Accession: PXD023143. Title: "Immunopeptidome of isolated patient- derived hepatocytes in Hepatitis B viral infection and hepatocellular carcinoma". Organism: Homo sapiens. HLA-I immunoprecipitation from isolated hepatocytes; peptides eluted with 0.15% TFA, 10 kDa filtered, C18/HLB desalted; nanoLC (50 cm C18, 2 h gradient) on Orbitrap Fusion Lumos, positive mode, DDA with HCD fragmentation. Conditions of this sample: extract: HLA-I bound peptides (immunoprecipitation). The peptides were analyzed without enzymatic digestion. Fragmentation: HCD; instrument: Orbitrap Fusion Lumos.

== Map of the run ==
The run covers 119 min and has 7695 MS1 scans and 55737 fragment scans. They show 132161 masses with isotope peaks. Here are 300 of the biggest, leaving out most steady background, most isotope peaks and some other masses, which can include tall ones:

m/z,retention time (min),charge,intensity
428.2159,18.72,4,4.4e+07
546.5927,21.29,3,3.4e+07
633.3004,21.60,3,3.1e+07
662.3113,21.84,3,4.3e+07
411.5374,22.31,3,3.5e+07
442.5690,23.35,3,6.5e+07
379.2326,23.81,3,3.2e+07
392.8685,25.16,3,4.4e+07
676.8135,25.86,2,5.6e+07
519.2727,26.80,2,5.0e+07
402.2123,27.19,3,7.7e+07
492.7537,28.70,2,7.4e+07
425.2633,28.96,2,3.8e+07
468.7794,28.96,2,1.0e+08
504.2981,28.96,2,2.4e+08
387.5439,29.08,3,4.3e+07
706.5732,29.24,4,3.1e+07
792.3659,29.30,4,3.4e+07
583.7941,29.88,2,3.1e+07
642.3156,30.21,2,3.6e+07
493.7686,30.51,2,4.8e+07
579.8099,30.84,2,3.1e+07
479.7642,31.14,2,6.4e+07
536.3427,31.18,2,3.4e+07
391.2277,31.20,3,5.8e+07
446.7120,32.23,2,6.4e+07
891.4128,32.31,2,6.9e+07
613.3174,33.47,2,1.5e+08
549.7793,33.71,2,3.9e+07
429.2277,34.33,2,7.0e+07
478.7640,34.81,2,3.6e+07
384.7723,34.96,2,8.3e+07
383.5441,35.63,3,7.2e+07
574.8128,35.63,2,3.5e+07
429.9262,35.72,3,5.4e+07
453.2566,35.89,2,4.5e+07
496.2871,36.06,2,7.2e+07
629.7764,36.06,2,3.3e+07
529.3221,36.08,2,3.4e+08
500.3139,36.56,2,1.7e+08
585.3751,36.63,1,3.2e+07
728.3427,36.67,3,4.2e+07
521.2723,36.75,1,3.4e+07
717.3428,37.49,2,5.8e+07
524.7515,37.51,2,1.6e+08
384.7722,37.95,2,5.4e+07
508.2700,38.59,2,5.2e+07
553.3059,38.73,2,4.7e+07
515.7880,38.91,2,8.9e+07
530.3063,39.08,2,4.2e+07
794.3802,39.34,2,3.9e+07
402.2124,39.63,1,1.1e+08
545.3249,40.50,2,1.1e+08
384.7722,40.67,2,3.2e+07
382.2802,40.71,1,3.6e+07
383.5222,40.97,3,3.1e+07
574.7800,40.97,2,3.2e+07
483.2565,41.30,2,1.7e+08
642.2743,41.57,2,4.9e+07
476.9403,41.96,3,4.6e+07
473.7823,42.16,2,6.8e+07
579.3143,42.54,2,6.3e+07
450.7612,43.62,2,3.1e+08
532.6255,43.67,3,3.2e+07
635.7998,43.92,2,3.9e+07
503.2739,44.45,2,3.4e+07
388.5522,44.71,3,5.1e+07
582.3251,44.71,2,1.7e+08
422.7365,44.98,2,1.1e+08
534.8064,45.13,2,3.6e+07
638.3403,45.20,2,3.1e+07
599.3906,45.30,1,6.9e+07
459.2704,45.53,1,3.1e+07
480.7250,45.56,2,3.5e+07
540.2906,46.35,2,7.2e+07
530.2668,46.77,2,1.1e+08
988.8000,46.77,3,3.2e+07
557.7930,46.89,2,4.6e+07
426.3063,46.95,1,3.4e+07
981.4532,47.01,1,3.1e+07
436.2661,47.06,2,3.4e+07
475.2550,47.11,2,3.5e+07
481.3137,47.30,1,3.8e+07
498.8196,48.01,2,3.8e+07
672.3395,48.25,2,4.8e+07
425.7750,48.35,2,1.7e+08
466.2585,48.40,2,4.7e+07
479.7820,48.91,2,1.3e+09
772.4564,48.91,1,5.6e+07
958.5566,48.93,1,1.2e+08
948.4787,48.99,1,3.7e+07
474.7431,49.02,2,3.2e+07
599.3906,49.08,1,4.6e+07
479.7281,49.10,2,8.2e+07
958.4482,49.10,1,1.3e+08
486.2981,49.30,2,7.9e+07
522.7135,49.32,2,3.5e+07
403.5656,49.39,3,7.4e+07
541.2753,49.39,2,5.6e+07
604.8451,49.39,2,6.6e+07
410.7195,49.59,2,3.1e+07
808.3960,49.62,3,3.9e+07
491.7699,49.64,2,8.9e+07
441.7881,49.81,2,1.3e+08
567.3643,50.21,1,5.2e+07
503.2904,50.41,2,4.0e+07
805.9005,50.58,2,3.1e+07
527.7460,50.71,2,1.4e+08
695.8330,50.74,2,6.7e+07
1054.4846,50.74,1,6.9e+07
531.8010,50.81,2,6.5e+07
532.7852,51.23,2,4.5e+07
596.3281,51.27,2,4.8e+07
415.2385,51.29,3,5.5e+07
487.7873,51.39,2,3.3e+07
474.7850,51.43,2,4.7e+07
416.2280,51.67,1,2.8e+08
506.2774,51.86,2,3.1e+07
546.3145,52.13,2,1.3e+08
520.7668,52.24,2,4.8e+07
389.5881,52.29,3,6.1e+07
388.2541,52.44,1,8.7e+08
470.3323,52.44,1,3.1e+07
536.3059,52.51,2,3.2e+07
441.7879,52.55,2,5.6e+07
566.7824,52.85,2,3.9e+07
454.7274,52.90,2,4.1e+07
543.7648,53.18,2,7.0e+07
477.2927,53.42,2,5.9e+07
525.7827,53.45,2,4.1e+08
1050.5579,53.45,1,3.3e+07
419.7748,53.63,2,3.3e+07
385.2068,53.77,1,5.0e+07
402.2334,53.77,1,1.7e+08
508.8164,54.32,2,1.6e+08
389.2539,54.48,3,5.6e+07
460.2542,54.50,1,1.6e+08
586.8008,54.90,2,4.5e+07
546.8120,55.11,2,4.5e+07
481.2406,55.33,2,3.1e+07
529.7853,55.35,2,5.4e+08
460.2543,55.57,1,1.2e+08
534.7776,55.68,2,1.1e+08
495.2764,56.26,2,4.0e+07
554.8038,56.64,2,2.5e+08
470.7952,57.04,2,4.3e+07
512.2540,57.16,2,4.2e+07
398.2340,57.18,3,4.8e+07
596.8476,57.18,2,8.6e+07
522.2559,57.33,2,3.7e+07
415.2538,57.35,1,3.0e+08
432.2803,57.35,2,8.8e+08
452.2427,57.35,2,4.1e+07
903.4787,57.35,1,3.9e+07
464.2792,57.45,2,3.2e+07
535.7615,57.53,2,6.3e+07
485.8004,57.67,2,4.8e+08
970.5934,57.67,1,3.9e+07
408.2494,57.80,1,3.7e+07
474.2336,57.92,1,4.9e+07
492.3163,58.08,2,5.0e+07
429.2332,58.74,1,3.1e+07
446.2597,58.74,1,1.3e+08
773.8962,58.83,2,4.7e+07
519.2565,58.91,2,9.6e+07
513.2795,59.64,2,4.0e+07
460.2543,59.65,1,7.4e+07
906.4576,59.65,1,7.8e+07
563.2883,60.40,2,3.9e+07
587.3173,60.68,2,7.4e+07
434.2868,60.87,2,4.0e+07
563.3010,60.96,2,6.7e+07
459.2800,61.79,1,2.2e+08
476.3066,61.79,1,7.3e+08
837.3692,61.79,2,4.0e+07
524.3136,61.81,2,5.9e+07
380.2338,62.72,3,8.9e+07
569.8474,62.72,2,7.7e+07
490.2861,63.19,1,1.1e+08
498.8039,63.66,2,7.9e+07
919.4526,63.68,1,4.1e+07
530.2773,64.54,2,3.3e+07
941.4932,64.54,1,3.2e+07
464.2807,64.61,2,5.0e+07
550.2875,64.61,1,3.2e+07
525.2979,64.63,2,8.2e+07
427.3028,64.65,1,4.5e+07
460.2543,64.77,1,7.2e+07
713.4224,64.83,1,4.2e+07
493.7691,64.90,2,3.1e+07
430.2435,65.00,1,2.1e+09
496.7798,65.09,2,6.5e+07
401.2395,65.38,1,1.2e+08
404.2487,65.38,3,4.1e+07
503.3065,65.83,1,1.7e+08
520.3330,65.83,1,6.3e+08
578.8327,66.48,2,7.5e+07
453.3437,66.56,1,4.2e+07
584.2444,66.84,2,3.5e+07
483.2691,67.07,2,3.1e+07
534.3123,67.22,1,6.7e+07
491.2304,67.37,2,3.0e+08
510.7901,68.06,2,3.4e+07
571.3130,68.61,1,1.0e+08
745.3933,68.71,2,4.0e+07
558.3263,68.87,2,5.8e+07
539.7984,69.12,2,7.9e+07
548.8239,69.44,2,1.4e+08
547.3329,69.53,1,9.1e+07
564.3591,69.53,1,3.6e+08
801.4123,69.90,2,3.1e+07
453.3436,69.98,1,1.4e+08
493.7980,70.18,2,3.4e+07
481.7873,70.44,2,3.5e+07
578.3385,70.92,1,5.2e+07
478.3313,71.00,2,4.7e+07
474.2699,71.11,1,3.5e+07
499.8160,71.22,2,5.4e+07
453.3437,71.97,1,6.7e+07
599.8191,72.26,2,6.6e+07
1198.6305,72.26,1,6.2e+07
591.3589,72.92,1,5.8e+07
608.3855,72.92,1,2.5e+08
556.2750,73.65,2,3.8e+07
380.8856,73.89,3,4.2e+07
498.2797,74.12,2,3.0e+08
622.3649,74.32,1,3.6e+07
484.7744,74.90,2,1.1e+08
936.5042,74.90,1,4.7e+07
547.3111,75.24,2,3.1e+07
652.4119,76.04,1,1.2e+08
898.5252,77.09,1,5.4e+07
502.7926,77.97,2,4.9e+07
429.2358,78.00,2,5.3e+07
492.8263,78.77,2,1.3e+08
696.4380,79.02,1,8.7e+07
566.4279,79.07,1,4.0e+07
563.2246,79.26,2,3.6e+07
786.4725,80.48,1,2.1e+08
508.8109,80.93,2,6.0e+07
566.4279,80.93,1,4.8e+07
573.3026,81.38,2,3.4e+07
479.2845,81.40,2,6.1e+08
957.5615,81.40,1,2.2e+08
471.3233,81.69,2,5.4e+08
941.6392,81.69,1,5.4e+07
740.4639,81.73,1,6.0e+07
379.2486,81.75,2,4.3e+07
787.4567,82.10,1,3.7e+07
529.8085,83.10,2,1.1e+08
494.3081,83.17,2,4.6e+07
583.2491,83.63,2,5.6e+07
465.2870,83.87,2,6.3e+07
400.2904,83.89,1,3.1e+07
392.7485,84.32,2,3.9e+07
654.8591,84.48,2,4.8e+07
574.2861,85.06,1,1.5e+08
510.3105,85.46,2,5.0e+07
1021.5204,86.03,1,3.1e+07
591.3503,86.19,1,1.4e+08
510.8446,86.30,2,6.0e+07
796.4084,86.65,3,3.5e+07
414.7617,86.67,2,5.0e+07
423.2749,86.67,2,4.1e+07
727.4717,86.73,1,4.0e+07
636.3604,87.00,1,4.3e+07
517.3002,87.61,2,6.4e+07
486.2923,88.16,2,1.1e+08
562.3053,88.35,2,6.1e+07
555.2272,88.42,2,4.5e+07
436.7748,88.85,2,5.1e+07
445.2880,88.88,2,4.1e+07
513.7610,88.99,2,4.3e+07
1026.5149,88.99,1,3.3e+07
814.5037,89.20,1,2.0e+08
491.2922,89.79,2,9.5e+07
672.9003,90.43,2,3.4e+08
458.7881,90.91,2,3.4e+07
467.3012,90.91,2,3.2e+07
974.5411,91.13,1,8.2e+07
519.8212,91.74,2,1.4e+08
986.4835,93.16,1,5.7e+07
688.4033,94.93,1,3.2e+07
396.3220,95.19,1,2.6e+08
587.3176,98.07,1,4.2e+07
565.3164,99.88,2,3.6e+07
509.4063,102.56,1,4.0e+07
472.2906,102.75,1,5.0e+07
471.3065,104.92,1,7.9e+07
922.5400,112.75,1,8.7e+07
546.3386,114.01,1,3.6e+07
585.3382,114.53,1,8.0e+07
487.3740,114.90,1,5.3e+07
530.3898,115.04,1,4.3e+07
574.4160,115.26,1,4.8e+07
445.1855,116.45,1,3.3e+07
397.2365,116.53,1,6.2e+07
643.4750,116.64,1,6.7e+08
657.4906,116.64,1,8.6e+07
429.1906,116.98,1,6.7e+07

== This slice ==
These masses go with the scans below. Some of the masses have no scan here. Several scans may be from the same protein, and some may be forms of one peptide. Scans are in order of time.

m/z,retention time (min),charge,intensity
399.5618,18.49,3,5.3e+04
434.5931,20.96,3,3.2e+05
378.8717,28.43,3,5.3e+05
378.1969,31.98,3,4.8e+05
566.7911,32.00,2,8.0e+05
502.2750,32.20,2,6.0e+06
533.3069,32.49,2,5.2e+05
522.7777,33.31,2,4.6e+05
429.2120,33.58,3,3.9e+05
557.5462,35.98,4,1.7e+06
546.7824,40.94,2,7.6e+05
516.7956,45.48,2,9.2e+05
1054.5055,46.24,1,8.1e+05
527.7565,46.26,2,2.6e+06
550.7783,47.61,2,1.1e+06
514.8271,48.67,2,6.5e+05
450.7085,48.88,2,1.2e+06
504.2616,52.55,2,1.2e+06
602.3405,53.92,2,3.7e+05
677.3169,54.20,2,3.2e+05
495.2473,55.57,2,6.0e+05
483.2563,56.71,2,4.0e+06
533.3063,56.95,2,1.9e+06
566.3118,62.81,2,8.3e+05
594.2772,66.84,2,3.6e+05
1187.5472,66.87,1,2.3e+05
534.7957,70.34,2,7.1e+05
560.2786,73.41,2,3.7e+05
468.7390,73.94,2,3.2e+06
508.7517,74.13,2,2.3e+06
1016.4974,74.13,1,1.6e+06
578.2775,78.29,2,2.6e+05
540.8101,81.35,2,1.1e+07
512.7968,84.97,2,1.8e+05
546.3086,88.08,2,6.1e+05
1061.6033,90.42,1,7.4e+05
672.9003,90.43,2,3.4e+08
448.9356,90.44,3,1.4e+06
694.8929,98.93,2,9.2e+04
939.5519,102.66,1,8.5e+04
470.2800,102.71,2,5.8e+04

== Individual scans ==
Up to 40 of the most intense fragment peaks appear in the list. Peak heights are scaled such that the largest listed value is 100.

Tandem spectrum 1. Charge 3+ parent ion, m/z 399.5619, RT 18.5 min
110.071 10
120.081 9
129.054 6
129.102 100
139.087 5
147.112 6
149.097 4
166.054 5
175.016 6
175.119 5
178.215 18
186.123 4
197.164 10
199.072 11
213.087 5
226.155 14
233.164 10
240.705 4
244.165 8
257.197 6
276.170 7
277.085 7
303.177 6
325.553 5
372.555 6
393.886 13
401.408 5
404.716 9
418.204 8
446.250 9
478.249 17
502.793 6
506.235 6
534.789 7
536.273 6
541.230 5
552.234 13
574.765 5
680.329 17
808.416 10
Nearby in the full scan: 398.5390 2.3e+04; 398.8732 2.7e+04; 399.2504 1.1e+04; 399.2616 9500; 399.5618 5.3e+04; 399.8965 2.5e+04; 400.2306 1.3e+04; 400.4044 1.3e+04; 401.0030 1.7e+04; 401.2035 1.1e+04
Fragment assignments:
166.054: y_1 +M(+15.99)
552.234: y_4 +EKE
680.329: y_5 +K
808.416: y_6 +K
404.716: y_6^2
478.249: y_7^2 +F
534.789: y_8^2 +I
277.085: y_2-H2O
446.250: y_7-CH4SO^2
502.793: y_8-CH4SO^2
186.123: b_3-H2O^2
393.886: precursor-NH3^3
120.081: imm. F
Sequences that fit: {"KIFKKEKEM(+15.99)": "very high, 99%"}
Source protein: Proliferation-associated protein 2G4 (PA2G4, Q9UQ80)

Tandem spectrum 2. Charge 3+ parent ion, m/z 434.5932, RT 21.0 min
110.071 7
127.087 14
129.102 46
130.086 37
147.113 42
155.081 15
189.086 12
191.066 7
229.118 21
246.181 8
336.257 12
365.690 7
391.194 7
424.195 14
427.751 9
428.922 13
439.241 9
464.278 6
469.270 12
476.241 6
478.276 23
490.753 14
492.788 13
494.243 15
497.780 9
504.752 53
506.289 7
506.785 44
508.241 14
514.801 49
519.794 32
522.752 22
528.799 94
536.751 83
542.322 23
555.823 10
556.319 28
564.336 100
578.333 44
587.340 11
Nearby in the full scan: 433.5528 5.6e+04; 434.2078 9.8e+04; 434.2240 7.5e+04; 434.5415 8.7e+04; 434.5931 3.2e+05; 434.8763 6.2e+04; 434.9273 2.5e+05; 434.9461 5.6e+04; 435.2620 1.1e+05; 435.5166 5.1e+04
Fragment assignments:
147.113: y_1 +K
246.181: y_2 +V
427.751: b_8^2
478.276: b_9^2 +T
528.799: b_10^2 +T
578.333: b_11^2 +V
129.102: y_1-H2O
130.086: y_1-NH3
514.801: y_10-H2O^2
564.336: y_11-H2O^2
469.270: b_9-H2O^2
519.794: b_10-H2O^2
428.922: precursor-NH3^3
Sequences that fit: {"RVQGGRTVTTVK": "high, 90%"}
Source protein: Beta-1,3-N-acetylglucosaminyltransferase radical fringe (RFNG, Q9Y644)

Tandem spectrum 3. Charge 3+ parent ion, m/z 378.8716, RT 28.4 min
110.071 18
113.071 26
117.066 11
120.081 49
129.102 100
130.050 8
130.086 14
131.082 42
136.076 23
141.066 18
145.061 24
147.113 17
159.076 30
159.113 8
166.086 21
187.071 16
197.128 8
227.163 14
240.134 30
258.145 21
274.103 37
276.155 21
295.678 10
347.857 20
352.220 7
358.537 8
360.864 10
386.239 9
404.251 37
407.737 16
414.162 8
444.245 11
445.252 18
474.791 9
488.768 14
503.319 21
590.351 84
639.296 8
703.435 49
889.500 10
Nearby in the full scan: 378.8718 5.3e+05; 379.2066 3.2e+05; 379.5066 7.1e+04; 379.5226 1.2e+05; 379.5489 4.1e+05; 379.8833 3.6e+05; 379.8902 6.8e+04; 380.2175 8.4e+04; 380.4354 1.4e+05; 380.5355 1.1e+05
Fragment assignments:
147.113: y_1 +K
276.155: y_2 +E
404.251: y_3 +K
503.319: y_4 +V
590.351: y_5 +S
295.678: y_5^2
703.435: y_6 +L
352.220: y_6^2
889.500: y_8 +GE
445.252: y_8^2
488.768: y_9^2 +S
159.076: b_2 +GT
129.102: y_1-H2O
130.086: y_1-NH3
258.145: y_2-H2O
386.239: y_3-H2O
407.737: y_7-H2O^2
141.066: b_2-H2O
414.162: b_5-H2O
131.082: a_2
117.066: internal SG-CO
145.061: internal SG
187.071: internal GE
274.103: internal SGE
444.245: internal SVKE
Sequences that fit: {"GTSGELSVKEK": "very high, 99%"}
Source protein: Inactive tyrosine-protein kinase PEAK1 (PEAK1, Q9H792)

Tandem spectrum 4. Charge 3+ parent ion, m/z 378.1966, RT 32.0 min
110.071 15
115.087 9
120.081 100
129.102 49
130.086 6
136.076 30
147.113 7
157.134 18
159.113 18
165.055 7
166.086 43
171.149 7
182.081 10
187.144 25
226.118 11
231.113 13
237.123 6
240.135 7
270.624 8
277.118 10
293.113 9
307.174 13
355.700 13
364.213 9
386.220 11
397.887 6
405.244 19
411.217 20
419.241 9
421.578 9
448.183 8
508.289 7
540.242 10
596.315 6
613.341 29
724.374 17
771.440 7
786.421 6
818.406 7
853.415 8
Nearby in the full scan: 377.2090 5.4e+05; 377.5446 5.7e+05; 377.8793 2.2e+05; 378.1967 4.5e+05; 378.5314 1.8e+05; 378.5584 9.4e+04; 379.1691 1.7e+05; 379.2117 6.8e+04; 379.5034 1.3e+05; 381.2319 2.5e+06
Fragment assignments:
166.086: y_1 +F
613.341: b_5
307.174: b_5^2
355.700: b_6^2 +P
277.118: y_2-H2O
120.081: b_2-NH3^2
596.315: b_5-NH3
411.217: b_7-NH3^2
Sequences that fit: {"RVKNDPQEF": "high, 90%"}
Source protein: Zinc finger protein 438 (ZNF438, Q7Z4V0)

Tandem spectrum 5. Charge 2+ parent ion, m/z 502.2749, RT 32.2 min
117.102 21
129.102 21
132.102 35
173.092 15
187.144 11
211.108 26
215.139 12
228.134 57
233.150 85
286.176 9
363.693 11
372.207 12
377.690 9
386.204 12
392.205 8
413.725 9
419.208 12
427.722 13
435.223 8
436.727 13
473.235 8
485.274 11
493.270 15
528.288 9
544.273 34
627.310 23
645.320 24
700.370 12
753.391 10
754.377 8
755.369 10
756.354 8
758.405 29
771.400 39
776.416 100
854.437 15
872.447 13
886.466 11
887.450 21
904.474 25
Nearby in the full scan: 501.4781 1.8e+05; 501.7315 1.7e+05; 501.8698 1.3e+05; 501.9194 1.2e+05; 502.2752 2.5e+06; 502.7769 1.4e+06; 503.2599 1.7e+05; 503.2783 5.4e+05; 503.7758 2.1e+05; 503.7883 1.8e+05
Fragment assignments:
132.102: y_1 +L
233.150: y_2 +T
776.416: y_7
904.474: y_8 +Q
228.134: b_2 +VQ
485.274: b_4 +KE
771.400: b_7 +SQA
386.204: b_7^2
872.447: b_8 +T
436.727: b_8^2
215.139: y_2-H2O
286.176: y_3-H2O
758.405: y_7-H2O
886.466: y_8-H2O
887.450: y_8-NH3
211.108: b_2-NH3
753.391: b_7-H2O
754.377: b_7-NH3
377.690: b_7-NH3^2
854.437: b_8-H2O
427.722: b_8-H2O^2
493.270: precursor-H2O^2
173.092: internal AT
473.235: internal QKES
Sequences that fit: {"VQKESQATL": "very high, 99%"}
Source protein: Protein O-GlcNAcase (OGA, O60502)

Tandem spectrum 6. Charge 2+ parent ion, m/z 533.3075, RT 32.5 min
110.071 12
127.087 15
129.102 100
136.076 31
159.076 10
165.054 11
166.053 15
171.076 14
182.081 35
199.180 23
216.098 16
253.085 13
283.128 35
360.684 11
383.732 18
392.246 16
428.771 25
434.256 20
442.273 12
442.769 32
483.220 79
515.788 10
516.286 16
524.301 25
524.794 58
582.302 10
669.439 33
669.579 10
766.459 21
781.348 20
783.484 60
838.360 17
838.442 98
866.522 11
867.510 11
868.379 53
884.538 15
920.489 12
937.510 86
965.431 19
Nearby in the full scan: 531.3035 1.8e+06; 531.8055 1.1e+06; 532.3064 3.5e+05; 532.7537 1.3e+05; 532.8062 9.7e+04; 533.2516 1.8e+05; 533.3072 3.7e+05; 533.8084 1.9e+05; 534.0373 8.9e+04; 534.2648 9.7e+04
Fragment assignments:
182.081: y_1 +Y
283.128: y_2 +T
838.442: y_7
937.510: y_8 +V
669.439: b_6
783.484: b_7 +N
392.246: b_7^2
884.538: b_8 +T
442.769: b_8^2
920.489: y_8-NH3
766.459: b_7-NH3
383.732: b_7-NH3^2
866.522: b_8-H2O
867.510: b_8-NH3
434.256: b_8-NH3^2
524.301: precursor-H2O^2
524.794: precursor-NH3^2
216.098: internal NT
136.076: imm. Y
Sequences that fit: {"KVSRVVNTY": "very high, 99%"}
Source protein: MAP3K12-binding inhibitory protein 1 (MBIP, Q9NS73)

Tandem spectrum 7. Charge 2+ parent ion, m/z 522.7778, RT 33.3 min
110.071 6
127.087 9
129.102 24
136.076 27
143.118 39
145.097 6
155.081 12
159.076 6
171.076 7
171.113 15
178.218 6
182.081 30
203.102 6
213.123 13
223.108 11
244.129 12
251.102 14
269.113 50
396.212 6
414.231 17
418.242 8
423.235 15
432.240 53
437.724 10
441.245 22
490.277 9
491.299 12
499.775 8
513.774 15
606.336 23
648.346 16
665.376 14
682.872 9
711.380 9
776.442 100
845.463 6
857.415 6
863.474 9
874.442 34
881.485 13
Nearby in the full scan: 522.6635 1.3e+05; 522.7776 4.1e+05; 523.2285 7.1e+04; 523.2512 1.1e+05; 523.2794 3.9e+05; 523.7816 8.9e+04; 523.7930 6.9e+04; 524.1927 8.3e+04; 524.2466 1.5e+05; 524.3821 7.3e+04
Fragment assignments:
182.081: y_1 +Y
269.113: y_2 +S
711.380: y_6
874.442: y_7 +Y
437.724: y_7^2
171.113: b_2 +GL
490.277: b_4 +YR
648.346: b_6 +TG
776.442: b_7 +K
863.474: b_8 +S
432.240: b_8^2
251.102: y_2-H2O
857.415: y_7-NH3
845.463: b_8-H2O
423.235: b_8-H2O^2
143.118: a_2
513.774: precursor-H2O^2
159.076: internal TG
136.076: imm. Y
Sequences that fit: {"GLYRTGKSY": "very high, 99%"}
Source protein: Guanylate-binding protein 4 (GBP4, Q96PP9) (or a close relative)

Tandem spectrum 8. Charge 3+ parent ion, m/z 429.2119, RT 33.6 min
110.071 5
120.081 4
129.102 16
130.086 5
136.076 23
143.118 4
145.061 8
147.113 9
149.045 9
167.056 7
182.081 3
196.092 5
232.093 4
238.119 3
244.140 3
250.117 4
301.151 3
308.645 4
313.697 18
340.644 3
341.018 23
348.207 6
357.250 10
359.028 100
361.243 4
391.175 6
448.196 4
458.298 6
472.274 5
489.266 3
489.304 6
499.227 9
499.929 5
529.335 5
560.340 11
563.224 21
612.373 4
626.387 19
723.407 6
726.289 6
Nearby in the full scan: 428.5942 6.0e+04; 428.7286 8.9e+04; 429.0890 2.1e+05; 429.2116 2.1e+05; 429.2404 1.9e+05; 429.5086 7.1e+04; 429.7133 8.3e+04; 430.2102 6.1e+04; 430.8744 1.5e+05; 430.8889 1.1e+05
Fragment assignments:
147.113: y_1 +K
361.243: y_3 +TL
489.304: y_4 +Q
560.340: y_5 +A
723.407: y_6 +Y
244.140: b_2 +RS
391.175: b_3 +M(+15.99)
196.092: b_3^2
448.196: b_4 +G
563.224: b_5 +D
726.289: b_6 +Y
129.102: y_1-H2O
130.086: y_1-NH3
472.274: y_4-NH3
499.227: b_5-CH4SO
301.151: internal AQT
136.076: imm. Y
Sequences that fit: {"RSM(+15.99)GDYAQTLK": "very high, 99%"}
Source protein: Transmembrane protein 209 (TMEM209, Q96SK2)
Another precursor seems to contribute: SGSPATPLK, 2+, precursor 429.24. Ions: b_2 145.061, b_3 232.093, y_3 357.250, y_4 458.298, y_5 529.335, y_6 626.387

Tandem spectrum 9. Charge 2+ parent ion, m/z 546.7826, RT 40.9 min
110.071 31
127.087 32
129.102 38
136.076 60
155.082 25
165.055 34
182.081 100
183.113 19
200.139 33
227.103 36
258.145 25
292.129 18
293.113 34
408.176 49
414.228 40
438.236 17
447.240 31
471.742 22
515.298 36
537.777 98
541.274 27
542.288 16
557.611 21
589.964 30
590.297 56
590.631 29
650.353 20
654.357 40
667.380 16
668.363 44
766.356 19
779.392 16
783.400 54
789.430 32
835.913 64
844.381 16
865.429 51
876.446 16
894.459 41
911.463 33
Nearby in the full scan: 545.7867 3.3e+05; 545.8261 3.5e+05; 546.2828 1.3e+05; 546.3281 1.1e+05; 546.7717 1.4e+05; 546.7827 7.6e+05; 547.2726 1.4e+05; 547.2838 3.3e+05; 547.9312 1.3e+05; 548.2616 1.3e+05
Fragment assignments:
182.081: y_1 +Y
408.176: y_3 +PE
766.356: y_6 +KET
865.429: y_7 +V
293.113: y_2-H2O
667.380: b_6-H2O
668.363: b_6-NH3
894.459: b_8-NH3
447.240: b_8-H2O^2
200.139: a_2
537.777: precursor-H2O^2
227.103: internal PE
258.145: internal KE
136.076: imm. Y
Sequences that fit: {"QVVKETPEY": "very high, 98%"}
Source protein: E3 ubiquitin-protein ligase BRE1A (RNF20, Q5VTR2)

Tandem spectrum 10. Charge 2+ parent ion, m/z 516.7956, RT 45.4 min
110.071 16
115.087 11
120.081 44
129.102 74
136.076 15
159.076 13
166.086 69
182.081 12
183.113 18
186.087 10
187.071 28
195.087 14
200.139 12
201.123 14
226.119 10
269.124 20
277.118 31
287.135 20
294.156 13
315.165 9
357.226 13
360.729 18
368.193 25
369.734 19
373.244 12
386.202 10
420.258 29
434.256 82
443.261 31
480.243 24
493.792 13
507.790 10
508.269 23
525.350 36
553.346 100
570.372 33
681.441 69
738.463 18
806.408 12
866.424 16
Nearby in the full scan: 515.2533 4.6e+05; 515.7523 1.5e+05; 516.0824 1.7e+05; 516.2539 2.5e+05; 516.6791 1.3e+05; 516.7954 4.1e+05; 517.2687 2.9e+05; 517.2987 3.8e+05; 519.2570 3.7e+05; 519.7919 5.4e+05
Fragment assignments:
166.086: y_1 +F
480.243: y_4 +KGE
357.226: b_3 +RLS
553.346: b_5 +PV
681.441: b_6 +K
738.463: b_7 +G
369.734: b_7^2
434.256: b_8^2 +E
277.118: y_2-H2O
360.729: b_7-H2O^2
525.350: a_5
507.790: precursor-H2O^2
159.076: internal GE-CO
183.113: internal LS-H2O
187.071: internal GE
201.123: internal LS
315.165: internal KGE
120.081: imm. F
Sequences that fit: {"RLSPVKGEF": "very high, 99%"}
Source protein: Leucine-rich repeat and calponin homology domain-containing protein 1 (LRCH1, Q9Y2L9)

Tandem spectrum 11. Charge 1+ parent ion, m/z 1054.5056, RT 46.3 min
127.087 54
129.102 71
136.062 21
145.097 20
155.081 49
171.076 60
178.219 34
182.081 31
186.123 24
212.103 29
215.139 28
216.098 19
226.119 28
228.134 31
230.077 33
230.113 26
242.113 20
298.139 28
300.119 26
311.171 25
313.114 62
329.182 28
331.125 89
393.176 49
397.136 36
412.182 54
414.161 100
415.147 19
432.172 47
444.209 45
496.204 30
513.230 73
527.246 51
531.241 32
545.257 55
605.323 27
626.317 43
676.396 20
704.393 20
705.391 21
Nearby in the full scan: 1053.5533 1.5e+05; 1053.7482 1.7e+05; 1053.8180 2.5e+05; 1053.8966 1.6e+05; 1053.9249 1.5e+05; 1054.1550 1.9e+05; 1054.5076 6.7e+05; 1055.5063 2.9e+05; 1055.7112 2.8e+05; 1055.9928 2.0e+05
Fragment assignments:
182.081: y_1 +Y
215.139: b_2 +IT
329.182: b_3 +N
444.209: b_4 +D
545.257: b_5 +T
393.176: y_3-H2O
527.246: b_5-H2O
626.317: b_6-H2O
Sequences that fit: {"ITNDTVQTY": "very high, 99%"}
Source protein: U5 small nuclear ribonucleoprotein 200 kDa helicase (SNRNP200, O75643)

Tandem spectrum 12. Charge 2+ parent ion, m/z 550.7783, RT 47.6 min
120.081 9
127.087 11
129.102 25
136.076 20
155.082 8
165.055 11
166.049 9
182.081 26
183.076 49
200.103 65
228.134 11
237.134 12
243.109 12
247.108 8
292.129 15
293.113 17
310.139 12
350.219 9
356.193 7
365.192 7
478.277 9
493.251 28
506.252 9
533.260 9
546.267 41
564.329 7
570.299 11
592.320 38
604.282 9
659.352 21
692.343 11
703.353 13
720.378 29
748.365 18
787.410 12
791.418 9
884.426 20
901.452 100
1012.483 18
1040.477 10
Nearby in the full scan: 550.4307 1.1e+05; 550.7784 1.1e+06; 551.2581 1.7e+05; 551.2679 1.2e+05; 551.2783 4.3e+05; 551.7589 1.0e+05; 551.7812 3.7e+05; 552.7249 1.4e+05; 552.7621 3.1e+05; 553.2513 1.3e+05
Fragment assignments:
182.081: y_1 +Y
310.139: y_2 +Q
546.267: y_4 +HV
659.352: y_5 +I
787.410: y_6 +Q
901.452: y_7 +N
200.103: b_2 +AQ
692.343: b_6
791.418: b_7 +V
292.129: y_2-H2O
293.113: y_2-NH3
884.426: y_7-NH3
1012.483: y_8-NH3
183.076: b_2-NH3
228.134: internal VQ
237.134: internal HV
243.109: internal QN
350.219: internal IHV
356.193: internal NQI
365.192: internal HVQ
478.277: internal QIHV
493.251: internal NQIH
136.076: imm. Y
Sequences that fit: {"AQNQIHVQY": "very high, 99%"}
Source protein: Reelin (RELN, P78509)

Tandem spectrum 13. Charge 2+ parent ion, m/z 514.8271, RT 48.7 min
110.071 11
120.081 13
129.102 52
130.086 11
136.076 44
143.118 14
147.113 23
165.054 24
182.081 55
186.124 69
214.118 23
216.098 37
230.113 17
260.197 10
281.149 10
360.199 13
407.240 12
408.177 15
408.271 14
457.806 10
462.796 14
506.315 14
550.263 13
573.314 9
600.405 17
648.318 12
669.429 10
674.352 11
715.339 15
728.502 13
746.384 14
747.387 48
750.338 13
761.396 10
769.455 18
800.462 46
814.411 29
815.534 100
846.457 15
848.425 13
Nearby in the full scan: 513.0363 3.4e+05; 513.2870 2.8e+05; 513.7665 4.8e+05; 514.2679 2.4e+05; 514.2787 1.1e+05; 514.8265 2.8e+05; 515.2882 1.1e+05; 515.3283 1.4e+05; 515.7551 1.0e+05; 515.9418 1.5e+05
Fragment assignments:
147.113: y_1 +K
260.197: y_2 +L
600.405: y_5 +LNI
728.502: y_6 +K
815.534: y_7 +S
408.271: y_7^2
457.806: y_8^2 +V
214.118: b_2 +NV
769.455: b_7
129.102: y_1-H2O
130.086: y_1-NH3
186.124: a_2
506.315: precursor-NH3^2
Sequences that fit: {"NVSKLNILK": "very high, 99%"}
Source protein: Large ribosomal subunit protein uL4 (RPL4, P36578)
Another precursor seems to contribute: SQVGLHPEY, 2+, precursor 515.25. Ions: y_1 182.081, b_2 216.098, y_3 408.177, y_6 715.339, y_7 814.411, b_8 848.425

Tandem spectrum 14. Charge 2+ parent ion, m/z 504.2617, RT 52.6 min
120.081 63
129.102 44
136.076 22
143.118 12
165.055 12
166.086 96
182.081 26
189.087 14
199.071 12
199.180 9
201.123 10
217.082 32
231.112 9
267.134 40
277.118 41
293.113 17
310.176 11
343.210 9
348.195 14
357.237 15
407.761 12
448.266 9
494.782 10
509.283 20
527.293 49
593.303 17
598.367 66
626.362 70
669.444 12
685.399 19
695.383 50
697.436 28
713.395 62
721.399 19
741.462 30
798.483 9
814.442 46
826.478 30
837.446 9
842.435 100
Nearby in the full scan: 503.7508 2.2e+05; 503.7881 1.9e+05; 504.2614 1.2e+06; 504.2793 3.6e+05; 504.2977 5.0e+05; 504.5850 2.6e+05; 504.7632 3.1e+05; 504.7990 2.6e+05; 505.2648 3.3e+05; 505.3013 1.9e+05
Fragment assignments:
166.086: y_1 +F
343.210: b_3 +RVS
527.293: b_5 +PS
626.362: b_6 +V
713.395: b_7 +S
842.435: b_8 +E
277.118: y_2-H2O
509.283: b_5-H2O
695.383: b_7-H2O
348.195: b_7-H2O^2
598.367: a_6
685.399: a_7
814.442: a_8
189.087: internal SE-CO
199.071: internal SE-H2O
217.082: internal SE
120.081: imm. F
Sequences that fit: {"RVSPSVSEF": "very high, 99%"}
Source protein: Endoglin (ENG, P17813)

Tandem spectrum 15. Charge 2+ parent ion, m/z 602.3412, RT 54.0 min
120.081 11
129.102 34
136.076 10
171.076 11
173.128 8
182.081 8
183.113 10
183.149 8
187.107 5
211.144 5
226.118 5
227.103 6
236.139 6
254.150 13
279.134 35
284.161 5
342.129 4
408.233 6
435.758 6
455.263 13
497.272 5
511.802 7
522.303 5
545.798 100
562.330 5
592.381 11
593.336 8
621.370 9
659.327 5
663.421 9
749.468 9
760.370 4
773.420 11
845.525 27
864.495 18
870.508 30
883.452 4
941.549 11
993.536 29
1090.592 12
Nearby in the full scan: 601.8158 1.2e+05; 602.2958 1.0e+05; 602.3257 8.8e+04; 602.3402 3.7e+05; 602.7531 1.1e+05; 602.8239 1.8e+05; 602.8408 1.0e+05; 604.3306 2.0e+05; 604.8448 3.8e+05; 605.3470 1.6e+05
Fragment assignments:
182.081: y_1 +Y
522.303: y_4 +RIA
621.370: y_5 +V
749.468: y_6 +K
864.495: y_7 +D
993.536: y_8 +E
497.272: y_8^2
1090.592: y_9 +P
545.798: y_9^2
211.144: b_2 +LP
511.802: b_9^2
183.149: a_2
593.336: precursor-H2O^2
227.103: internal PE
342.129: internal PED
136.076: imm. Y
Sequences that fit: {"LPEDKVRIAY": "very high, 99%"}
Source protein: Fibrocystin-L (PKHD1L1, Q86WI1)

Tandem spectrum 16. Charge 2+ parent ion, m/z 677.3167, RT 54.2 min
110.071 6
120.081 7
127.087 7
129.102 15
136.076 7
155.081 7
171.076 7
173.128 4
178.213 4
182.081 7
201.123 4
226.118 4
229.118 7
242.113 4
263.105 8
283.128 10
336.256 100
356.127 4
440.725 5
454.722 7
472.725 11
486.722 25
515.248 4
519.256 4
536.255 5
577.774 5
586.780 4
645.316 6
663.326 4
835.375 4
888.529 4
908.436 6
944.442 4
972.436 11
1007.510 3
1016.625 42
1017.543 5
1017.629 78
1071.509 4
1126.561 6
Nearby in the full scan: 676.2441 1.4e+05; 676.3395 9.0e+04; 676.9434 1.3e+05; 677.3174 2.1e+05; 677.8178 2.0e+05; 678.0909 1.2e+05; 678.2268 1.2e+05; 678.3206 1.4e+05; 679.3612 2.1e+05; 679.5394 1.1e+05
Fragment assignments:
182.081: y_1 +Y
283.128: y_2 +T
519.256: y_4 +HV
356.127: b_3 +(-17.03)-QPM(+15.99)
835.375: b_7
972.436: b_8 +H
486.722: b_8^2
1071.509: b_9 +V
536.255: b_9^2
586.780: b_10^2 +T
908.436: b_8-CH4SO
1007.510: b_9-CH4SO
577.774: b_10-H2O^2
944.442: a_8
645.316: precursor-CH4SO^2
110.071: imm. H
136.076: imm. Y
Sequences that fit: {"(-17.03)-QPM(+15.99)TQHLHVTY": "very high, 99%"}
Source protein: Peroxynitrite isomerase THAP4 (THAP4, Q8WY91)

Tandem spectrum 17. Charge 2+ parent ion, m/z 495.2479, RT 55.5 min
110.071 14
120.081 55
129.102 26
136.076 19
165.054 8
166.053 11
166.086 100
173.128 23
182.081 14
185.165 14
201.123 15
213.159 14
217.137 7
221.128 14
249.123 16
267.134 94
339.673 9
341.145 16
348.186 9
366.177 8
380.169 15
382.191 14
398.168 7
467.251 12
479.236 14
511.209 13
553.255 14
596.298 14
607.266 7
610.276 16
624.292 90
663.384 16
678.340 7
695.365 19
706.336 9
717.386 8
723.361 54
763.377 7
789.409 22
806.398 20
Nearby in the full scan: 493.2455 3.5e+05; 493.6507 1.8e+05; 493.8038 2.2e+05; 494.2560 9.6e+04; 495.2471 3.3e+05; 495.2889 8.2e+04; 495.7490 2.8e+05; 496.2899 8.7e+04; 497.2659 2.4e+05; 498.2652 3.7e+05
Fragment assignments:
166.086: y_1 +F
267.134: y_2 +T
382.191: b_3 +IMH
553.255: b_5 +GN
624.292: b_6 +A
723.361: b_7 +V
249.123: y_2-H2O
607.266: b_6-NH3
706.336: b_7-NH3
806.398: b_8-H2O
217.137: a_2
596.298: a_6
695.365: a_7
173.128: internal VT-CO
201.123: internal VT
380.169: internal HGNA
110.071: imm. H
120.081: imm. F
Sequences that fit: {"IMHGNAVTF": "very high, 99%"}
Source protein: Reelin (RELN, P78509)

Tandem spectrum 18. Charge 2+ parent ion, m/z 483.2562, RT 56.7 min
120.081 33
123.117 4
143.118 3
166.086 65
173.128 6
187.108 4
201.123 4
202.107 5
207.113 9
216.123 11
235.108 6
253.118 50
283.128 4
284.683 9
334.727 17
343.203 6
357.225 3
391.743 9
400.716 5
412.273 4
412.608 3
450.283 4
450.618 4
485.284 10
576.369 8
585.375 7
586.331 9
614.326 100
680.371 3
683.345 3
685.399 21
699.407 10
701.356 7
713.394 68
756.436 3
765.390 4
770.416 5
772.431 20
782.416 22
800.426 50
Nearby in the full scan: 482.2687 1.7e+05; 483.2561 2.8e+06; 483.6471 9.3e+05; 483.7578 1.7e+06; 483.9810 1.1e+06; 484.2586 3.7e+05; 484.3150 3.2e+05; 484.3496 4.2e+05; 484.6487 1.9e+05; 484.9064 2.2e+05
Fragment assignments:
166.086: y_1 +F
253.118: y_2 +S
765.390: y_7
201.123: b_2 +SI
357.225: b_3 +R
485.284: b_5 +GA
614.326: b_6 +E
713.394: b_7 +V
800.426: b_8 +S
400.716: b_8^2
235.108: y_2-H2O
782.416: b_8-H2O
173.128: a_2
586.331: a_6
685.399: a_7
772.431: a_8
187.108: internal VS
120.081: imm. F
Sequences that fit: {"SIRGAEVSF": "very high, 99%"}
Source protein: Reelin (RELN, P78509)

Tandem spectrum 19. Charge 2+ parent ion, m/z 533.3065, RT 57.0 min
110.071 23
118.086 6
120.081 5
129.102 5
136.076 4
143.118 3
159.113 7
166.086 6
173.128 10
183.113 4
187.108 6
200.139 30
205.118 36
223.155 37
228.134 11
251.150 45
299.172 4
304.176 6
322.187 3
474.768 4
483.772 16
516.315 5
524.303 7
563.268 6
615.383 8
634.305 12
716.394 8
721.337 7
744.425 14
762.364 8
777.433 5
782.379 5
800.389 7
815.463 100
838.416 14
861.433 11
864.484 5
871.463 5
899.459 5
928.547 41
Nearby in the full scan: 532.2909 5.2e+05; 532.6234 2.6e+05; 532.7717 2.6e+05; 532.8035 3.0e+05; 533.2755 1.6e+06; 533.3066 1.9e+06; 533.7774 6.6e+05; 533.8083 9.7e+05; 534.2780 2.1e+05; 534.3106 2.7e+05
Fragment assignments:
118.086: y_1 +V
516.315: y_4 +LER
615.383: y_5 +V
744.425: y_6 +E
815.463: y_7 +A
928.547: y_8 +L
251.150: b_2 +HL
322.187: b_3 +A
474.768: b_8^2
304.176: b_3-H2O
223.155: a_2
524.303: precursor-H2O^2
110.071: imm. H
Sequences that fit: {"HLAEVLERV": "very high, 99%"}
Source protein: E3 ubiquitin-protein ligase BRE1A (RNF20, Q5VTR2)

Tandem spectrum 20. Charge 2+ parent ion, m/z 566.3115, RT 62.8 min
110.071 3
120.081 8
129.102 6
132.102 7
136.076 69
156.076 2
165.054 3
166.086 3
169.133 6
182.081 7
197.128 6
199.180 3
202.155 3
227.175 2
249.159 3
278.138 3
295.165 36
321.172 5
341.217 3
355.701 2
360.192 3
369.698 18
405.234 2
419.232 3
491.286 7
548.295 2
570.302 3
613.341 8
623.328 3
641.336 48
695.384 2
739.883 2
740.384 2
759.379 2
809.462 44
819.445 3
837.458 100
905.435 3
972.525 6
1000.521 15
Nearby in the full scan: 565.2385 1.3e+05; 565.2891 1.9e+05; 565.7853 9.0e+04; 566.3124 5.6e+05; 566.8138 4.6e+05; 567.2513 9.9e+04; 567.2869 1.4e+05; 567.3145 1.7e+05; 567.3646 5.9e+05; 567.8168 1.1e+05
Fragment assignments:
132.102: y_1 +L
295.165: y_2 +Y
491.286: y_4 +PV
570.302: b_6
641.336: b_7 +A
321.172: b_7^2
369.698: b_8^2 +P
837.458: b_9 +V
419.232: b_9^2
1000.521: b_10 +Y
623.328: b_7-H2O
819.445: b_9-H2O
613.341: a_7
809.462: a_9
972.525: a_10
169.133: internal PV-CO
197.128: internal PV
360.192: internal PVY
136.076: imm. Y
Sequences that fit: {"ERVGAGAPVYL": "high, 95%"}
Source protein: Histone H2A type 1-H (H2AC12, Q96KK5) (or a close relative)

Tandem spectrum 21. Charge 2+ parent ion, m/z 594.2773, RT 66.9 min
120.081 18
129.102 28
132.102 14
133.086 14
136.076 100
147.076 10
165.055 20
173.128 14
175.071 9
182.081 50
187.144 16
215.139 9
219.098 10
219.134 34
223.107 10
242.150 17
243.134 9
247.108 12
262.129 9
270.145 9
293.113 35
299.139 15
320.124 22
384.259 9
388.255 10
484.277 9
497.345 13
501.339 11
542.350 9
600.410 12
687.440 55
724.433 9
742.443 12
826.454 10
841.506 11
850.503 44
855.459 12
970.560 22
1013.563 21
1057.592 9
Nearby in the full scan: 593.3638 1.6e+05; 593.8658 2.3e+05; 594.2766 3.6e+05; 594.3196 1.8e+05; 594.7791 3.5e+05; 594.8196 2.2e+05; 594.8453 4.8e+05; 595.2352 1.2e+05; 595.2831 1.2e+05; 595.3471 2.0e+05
Fragment assignments:
182.081: y_1 +Y
242.150: b_2 +QI
484.277: b_4 +IE
293.113: y_2-H2O
136.076: imm. Y
Sequences that fit: {"QIIEYTEEY": "high, 90%"}
Source protein: Cytochrome P450 4V2 (CYP4V2, Q6ZWL3)

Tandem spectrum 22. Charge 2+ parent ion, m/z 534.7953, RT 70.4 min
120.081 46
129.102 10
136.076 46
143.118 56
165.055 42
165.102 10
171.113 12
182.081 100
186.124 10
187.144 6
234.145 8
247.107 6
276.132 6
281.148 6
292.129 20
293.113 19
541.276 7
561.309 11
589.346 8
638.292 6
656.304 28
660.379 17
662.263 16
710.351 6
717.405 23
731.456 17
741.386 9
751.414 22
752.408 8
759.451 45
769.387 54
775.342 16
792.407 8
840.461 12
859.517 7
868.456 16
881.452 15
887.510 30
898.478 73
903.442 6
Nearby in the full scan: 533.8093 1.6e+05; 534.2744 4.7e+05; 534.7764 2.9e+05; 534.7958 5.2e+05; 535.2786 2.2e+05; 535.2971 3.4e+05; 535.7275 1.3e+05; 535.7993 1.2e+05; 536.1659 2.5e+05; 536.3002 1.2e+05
Fragment assignments:
182.081: y_1 +Y
751.414: y_6
898.478: y_7 +F
171.113: b_2 +GI
561.309: b_5 +FSR
660.379: b_6 +V
759.451: b_7 +V
887.510: b_8 +Q
292.129: y_2-H2O
293.113: y_2-NH3
881.452: y_7-NH3
143.118: a_2
731.456: a_7
859.517: a_8
120.081: imm. F
136.076: imm. Y
Sequences that fit: {"GIFSRVVQY": "very high, 99%"}
Source protein: Large ribosomal subunit protein bL20m (MRPL20, Q9BYC9)

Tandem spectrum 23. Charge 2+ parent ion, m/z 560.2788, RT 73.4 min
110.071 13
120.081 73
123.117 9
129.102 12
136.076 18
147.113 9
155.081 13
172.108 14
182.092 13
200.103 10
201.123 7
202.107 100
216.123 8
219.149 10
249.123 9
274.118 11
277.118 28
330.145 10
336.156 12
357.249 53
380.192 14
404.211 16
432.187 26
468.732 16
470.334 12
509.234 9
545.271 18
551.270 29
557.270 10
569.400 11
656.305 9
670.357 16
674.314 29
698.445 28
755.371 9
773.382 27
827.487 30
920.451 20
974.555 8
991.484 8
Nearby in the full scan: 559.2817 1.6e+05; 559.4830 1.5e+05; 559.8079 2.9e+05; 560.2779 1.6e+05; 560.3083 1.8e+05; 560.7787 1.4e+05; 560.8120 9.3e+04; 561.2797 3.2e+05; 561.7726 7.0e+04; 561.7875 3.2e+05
Fragment assignments:
432.187: y_3 +HEF
545.271: y_4 +L
674.314: y_5 +E
773.382: y_6 +V
920.451: y_7 +F
991.484: y_8 +A
200.103: b_2 +QA
277.118: y_2-H2O
656.305: y_5-H2O
755.371: y_6-H2O
182.092: b_2-H2O
330.145: b_3-NH3
557.270: b_5-H2O
670.357: b_6-H2O
404.211: b_7-H2O^2
468.732: b_8-H2O^2
172.108: a_2
551.270: precursor-H2O^2
380.192: internal ELH
509.234: internal ELHE
110.071: imm. H
120.081: imm. F
Sequences that fit: {"QAFVELHEF": "very high, 99%"}
Source protein: Cytohesin-3 (CYTH3, O43739)

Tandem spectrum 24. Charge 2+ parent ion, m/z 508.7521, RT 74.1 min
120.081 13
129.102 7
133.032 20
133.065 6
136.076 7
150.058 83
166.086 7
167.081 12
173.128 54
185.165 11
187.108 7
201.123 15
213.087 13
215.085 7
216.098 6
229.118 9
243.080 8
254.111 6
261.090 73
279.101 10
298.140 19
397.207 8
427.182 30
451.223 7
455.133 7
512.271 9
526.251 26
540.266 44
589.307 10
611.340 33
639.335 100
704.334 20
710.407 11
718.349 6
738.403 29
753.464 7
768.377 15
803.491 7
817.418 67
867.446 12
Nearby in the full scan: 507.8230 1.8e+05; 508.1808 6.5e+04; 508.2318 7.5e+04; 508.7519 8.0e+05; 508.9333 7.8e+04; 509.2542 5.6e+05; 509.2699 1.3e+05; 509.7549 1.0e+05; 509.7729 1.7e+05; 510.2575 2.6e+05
Fragment assignments:
150.058: y_1 +M
279.101: y_2 +E
397.207: b_4
526.251: b_5 +E
639.335: b_6 +L
738.403: b_7 +V
867.446: b_8 +E
261.090: y_2-H2O
611.340: a_6
710.407: a_7
201.123: internal VE-CO
229.118: internal VE
298.140: internal PAE
427.182: internal PAEE
540.266: internal PAEEL
Sequences that fit: {"VPAEELVEM": "very high, 99%"}
Source protein: A-kinase anchor protein 12 (AKAP12, Q02952)

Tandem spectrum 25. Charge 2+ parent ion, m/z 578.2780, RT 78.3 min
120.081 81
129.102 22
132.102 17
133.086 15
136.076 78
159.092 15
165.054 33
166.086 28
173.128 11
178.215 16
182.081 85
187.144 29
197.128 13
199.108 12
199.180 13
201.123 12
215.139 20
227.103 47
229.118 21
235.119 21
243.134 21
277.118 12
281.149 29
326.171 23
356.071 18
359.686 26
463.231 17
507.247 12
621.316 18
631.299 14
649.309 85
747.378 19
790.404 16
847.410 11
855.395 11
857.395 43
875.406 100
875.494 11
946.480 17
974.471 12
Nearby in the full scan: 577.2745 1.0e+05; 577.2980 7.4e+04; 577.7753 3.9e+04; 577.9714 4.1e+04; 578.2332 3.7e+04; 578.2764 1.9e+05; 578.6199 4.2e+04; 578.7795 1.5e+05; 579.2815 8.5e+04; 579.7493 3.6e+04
Fragment assignments:
182.081: y_1 +Y
281.149: y_2 +V
507.247: y_4 +PE
235.119: b_2 +HP
463.231: b_4 +DL
649.309: b_5 +W
875.406: b_7 +PE
974.471: b_8 +V
631.299: b_5-H2O
857.395: b_7-H2O
621.316: a_5
847.410: a_7
946.480: a_8
199.108: internal PE-CO
201.123: internal DL-CO
227.103: internal PE
229.118: internal DL
326.171: internal PDL
136.076: imm. Y
159.092: imm. W
Sequences that fit: {"HPDLWPEVY": "very high, 99%"}
Source protein: Reelin (RELN, P78509)

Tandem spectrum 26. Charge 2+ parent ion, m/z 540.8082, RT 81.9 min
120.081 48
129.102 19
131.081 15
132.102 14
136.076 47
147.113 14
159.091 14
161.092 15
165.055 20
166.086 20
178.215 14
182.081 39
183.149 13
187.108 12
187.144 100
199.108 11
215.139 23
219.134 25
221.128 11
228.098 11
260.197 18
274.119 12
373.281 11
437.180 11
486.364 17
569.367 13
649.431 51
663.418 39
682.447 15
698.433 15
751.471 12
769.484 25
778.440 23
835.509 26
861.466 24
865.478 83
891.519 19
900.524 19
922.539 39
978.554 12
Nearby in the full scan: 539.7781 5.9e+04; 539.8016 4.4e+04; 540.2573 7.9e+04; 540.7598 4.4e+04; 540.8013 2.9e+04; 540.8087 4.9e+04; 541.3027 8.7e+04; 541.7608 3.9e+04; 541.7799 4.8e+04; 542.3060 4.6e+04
Fragment assignments:
147.113: y_1 +K
260.197: y_2 +L
373.281: y_3 +I
486.364: y_4 +I
649.431: y_5 +Y
835.509: y_6 +W
922.539: y_7 +S
129.102: y_1-H2O
228.098: b_3-H2O
131.081: a_2
437.180: internal SWY
136.076: imm. Y
159.091: imm. W
Sequences that fit: {"GTSWYIILK": "very high, 99%"}
Source protein: Rap guanine nucleotide exchange factor 4 (RAPGEF4, Q8WZA2)
Another precursor seems to contribute: KLIDVISMY, 2+, precursor 541.30. Ions: y_1 182.081, b_5 569.367, b_6 682.447, b_7 769.484, b_8 900.524

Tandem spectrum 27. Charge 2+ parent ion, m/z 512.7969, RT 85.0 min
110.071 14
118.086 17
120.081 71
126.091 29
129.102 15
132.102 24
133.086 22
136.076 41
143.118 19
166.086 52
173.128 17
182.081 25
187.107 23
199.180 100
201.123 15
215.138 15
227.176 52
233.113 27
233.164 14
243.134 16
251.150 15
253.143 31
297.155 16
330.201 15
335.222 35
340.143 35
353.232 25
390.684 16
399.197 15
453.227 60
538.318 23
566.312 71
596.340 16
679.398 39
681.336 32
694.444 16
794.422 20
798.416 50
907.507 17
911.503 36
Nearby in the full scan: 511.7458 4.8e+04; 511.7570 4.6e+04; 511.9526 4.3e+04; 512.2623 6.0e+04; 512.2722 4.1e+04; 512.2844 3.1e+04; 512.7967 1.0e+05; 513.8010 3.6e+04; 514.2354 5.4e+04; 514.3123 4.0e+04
Fragment assignments:
118.086: y_1 +V
233.113: y_2 +D
596.340: y_5 +HLI
798.416: y_7 +AM
911.503: y_8 +L
227.176: b_2 +IL
566.312: b_5 +AMH
679.398: b_6 +L
907.507: b_8 +ID
199.180: a_2
538.318: a_5
340.143: internal AMH
453.227: internal LAMH
110.071: imm. H
Sequences that fit: {"ILAMHLIDV": "very high, 99%"}
Source protein: Intersectin-1 (ITSN1, Q15811)

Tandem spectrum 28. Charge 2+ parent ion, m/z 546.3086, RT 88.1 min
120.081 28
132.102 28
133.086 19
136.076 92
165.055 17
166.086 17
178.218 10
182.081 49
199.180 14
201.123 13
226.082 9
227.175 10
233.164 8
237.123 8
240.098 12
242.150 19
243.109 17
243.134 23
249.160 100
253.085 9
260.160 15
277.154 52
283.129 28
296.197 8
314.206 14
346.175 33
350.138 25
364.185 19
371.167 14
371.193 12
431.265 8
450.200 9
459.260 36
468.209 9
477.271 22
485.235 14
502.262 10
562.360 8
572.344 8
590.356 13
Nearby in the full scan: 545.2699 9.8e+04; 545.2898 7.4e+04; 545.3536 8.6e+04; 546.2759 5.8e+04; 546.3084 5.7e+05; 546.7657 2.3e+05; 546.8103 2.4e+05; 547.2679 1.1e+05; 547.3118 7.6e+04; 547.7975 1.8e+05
Fragment assignments:
132.102: y_1 +L
260.160: y_2 +Q
502.262: y_4 +NQ
277.154: b_2 +YL
364.185: b_3 +S
477.271: b_4 +L
590.356: b_5 +L
242.150: y_2-H2O
243.134: y_2-NH3
371.193: y_3-NH3
485.235: y_4-NH3
346.175: b_3-H2O
459.260: b_4-H2O
572.344: b_5-H2O
249.160: a_2
562.360: a_5
199.180: internal LL-CO
201.123: internal LS
227.175: internal LL
243.109: internal NQ
296.197: internal LSL-H2O
314.206: internal LSL
371.167: internal NQQ
136.076: imm. Y
Sequences that fit: {"YLSLLNQQL": "very high, 99%"}
Source protein: U5 small nuclear ribonucleoprotein 200 kDa helicase (SNRNP200, O75643)

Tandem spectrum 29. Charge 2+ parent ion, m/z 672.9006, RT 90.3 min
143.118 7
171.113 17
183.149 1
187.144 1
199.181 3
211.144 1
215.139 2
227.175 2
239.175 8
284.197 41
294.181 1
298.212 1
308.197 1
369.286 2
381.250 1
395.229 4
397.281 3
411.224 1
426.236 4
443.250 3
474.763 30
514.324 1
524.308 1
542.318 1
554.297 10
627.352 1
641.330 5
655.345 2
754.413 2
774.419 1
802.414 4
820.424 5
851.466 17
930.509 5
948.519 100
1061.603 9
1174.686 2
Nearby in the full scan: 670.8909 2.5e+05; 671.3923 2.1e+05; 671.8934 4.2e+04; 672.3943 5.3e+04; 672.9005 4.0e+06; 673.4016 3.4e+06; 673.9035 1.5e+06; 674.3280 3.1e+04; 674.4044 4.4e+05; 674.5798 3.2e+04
Fragment assignments:
294.181: y_2 +FK
554.297: y_4 +PY
641.330: y_5 +S
754.413: y_6 +L
851.466: y_7 +P
426.236: y_7^2
948.519: y_8 +P
474.763: y_8^2
1061.603: y_9 +L
1174.686: y_10 +I
171.113: b_2 +AV
284.197: b_3 +I
397.281: b_4 +L
930.509: y_8-H2O
143.118: a_2
369.286: a_4
183.149: internal LP-CO
199.181: internal IL-CO
211.144: internal LP
227.175: internal IL
308.197: internal LPP
395.229: internal PPLS
655.345: internal PPLSPY
Sequences that fit: {"AVILPPLSPYFK": "very high, 99%"}
Source protein: NADH dehydrogenase [ubiquinone] 1 alpha subcomplex subunit 3 (NDUFA3, O95167)

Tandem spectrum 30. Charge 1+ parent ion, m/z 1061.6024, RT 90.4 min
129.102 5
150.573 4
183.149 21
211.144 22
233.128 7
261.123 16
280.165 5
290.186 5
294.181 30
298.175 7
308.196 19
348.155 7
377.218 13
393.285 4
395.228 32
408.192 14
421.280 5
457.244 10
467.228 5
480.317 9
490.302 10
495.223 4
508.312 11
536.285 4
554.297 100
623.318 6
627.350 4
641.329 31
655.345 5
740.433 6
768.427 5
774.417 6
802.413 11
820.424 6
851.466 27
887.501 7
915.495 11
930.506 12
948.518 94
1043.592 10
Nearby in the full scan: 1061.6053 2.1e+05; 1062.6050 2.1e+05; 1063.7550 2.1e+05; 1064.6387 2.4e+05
Compared with scan 29, the neutral mass is about 283.19 Da lighter. Recurring here: scan 29's y_2, y_4, y_5, y_7 and y_8.
Fragment assignments:
294.181: y_2 +FK
457.244: y_3 +Y
554.297: y_4 +P
641.329: y_5 +S
851.466: y_7 +PL
948.518: y_8 +P
211.144: b_2 +LP
308.196: b_3 +P
421.280: b_4 +L
508.312: b_5 +S
768.427: b_7 +PY
915.495: b_8 +F
129.102: y_1-H2O
536.285: y_4-H2O
623.318: y_5-H2O
930.506: y_8-H2O
490.302: b_5-H2O
183.149: a_2
393.285: a_4
480.317: a_5
740.433: a_7
887.501: a_8
1043.592: precursor-H2O
233.128: internal PY-CO
261.123: internal PY
280.165: internal PLS-H2O
298.175: internal PLS
348.155: internal SPY
395.228: internal PPLS
408.192: internal PYF
495.223: internal SPYF
655.345: internal PPLSPY
Sequences that fit: {"LPPLSPYFK": "very high, 99%"}
Source protein: NADH dehydrogenase [ubiquinone] 1 alpha subcomplex subunit 3 (NDUFA3, O95167)

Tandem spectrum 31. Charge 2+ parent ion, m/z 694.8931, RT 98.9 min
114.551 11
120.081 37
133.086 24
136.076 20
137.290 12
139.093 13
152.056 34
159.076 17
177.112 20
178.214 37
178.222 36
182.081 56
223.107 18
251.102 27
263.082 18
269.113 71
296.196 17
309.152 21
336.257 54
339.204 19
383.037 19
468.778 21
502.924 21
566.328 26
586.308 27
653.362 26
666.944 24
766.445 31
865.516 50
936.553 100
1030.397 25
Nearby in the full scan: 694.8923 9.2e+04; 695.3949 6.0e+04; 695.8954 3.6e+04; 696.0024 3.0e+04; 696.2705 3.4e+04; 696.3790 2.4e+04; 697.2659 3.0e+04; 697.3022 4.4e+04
Fragment assignments:
182.081: y_1 +Y
269.113: y_2 +S
339.204: b_4
566.328: b_6 +IN
653.362: b_7 +S
766.445: b_8 +I
865.516: b_9 +V
936.553: b_10 +A
251.102: y_2-H2O
159.076: internal AS
136.076: imm. Y
Sequences that fit: {"LPAGINSIVAIASY": "very high, 99%"}
Source protein: DNA-directed RNA polymerase II subunit RPB2 (POLR2B, P30876)

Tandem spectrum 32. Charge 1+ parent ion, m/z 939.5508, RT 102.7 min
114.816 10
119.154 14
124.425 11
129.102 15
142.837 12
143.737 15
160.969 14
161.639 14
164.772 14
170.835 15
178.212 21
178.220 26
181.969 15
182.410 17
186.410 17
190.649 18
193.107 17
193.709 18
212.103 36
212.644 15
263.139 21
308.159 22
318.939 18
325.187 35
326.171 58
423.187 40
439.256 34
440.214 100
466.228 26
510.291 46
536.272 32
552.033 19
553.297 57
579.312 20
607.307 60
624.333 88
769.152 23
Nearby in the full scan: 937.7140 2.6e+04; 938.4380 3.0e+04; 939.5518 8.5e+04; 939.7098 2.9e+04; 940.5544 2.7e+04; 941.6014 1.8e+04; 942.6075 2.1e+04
Fragment assignments:
212.103: b_2 +NP
325.187: b_3 +L
440.214: b_4 +D
553.297: b_5 +L
624.333: b_6 +A
423.187: b_4-NH3
536.272: b_5-NH3
607.307: b_6-NH3
326.171: internal PLD
439.256: internal PLDL
510.291: internal PLDLA
Sequences that fit: {"NPLDLALAL": "very high, 99%"}
Source protein: SURP and G-patch domain-containing protein 2 (SUGP2, Q8IX01)

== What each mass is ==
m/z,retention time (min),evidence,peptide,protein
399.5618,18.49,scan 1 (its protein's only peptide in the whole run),KIFKKEKEM(+15.99),PA2G4 (rests on one peptide)
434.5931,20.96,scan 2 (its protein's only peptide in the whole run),RVQGGRTVTTVK,RFNG (rests on one peptide)
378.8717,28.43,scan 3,GTSGELSVKEK,PEAK1
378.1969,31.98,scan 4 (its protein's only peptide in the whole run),RVKNDPQEF,ZNF438 (rests on one peptide)
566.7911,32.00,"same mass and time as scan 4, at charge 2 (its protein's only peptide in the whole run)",RVKNDPQEF,ZNF438 (rests on one peptide)
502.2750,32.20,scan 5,VQKESQATL,OGA
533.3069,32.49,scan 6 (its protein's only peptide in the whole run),KVSRVVNTY,MBIP (rests on one peptide)
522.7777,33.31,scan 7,GLYRTGKSY,GBP4 (or a close relative)
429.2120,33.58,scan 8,RSM(+15.99)GDYAQTLK,TMEM209
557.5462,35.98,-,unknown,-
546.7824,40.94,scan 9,QVVKETPEY,RNF20
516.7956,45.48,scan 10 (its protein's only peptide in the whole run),RLSPVKGEF,LRCH1 (rests on one peptide)
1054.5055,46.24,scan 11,ITNDTVQTY,SNRNP200
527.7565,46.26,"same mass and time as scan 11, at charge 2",ITNDTVQTY,SNRNP200
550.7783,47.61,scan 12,AQNQIHVQY,RELN
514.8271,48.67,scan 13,NVSKLNILK,RPL4
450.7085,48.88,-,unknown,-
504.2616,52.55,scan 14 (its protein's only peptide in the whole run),RVSPSVSEF,ENG (rests on one peptide)
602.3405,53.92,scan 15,LPEDKVRIAY,PKHD1L1
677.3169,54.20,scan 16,(-17.03)-QPM(+15.99)TQHLHVTY,THAP4
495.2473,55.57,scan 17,IMHGNAVTF,RELN
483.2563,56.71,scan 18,SIRGAEVSF,RELN
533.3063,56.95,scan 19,HLAEVLERV,RNF20
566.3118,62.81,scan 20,ERVGAGAPVYL,H2AC12 (or a close relative)
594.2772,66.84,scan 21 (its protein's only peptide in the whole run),QIIEYTEEY,CYP4V2 (rests on one peptide)
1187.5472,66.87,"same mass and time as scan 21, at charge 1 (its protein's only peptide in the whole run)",QIIEYTEEY,CYP4V2 (rests on one peptide)
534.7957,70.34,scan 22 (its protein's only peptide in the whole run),GIFSRVVQY,MRPL20 (rests on one peptide)
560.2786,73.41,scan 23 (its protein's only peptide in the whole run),QAFVELHEF,CYTH3 (rests on one peptide)
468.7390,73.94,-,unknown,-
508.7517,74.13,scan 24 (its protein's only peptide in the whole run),VPAEELVEM,AKAP12 (rests on one peptide)
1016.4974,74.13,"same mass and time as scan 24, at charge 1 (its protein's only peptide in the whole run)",VPAEELVEM,AKAP12 (rests on one peptide)
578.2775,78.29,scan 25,HPDLWPEVY,RELN
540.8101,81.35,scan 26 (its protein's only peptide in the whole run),GTSWYIILK,RAPGEF4 (rests on one peptide)
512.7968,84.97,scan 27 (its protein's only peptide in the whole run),ILAMHLIDV,ITSN1 (rests on one peptide)
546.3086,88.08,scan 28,YLSLLNQQL,SNRNP200
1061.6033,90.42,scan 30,LPPLSPYFK,NDUFA3
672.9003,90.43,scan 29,AVILPPLSPYFK,NDUFA3
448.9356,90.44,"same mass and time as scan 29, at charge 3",AVILPPLSPYFK,NDUFA3
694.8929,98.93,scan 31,LPAGINSIVAIASY,POLR2B
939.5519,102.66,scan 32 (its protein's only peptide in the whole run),NPLDLALAL,SUGP2 (rests on one peptide)
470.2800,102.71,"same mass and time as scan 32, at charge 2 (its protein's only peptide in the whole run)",NPLDLALAL,SUGP2 (rests on one peptide)

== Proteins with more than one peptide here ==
- Scans 9 and 19: 2 peptides of E3 ubiquitin-protein ligase BRE1A (RNF20, Q5VTR2). These scans cover residues 291-299 and 373-381 of its 975 residues.
- Scans 11 and 28: 2 peptides of U5 small nuclear ribonucleoprotein 200 kDa helicase (SNRNP200, O75643). These scans cover residues 879-887 and 993-1001 of its 2136 residues.
- Scans 12, 17, 18 and 25: 4 peptides of Reelin (RELN, P78509). These scans cover residues 234-242, 728-736, 1813-1821 and 2770-2778 of its 3460 residues.
- Scans 29 and 30: 2 peptides of NADH dehydrogenase [ubiquinone] 1 alpha subcomplex subunit 3 (NDUFA3, O95167). These scans cover residues 29-40 of its 84 residues.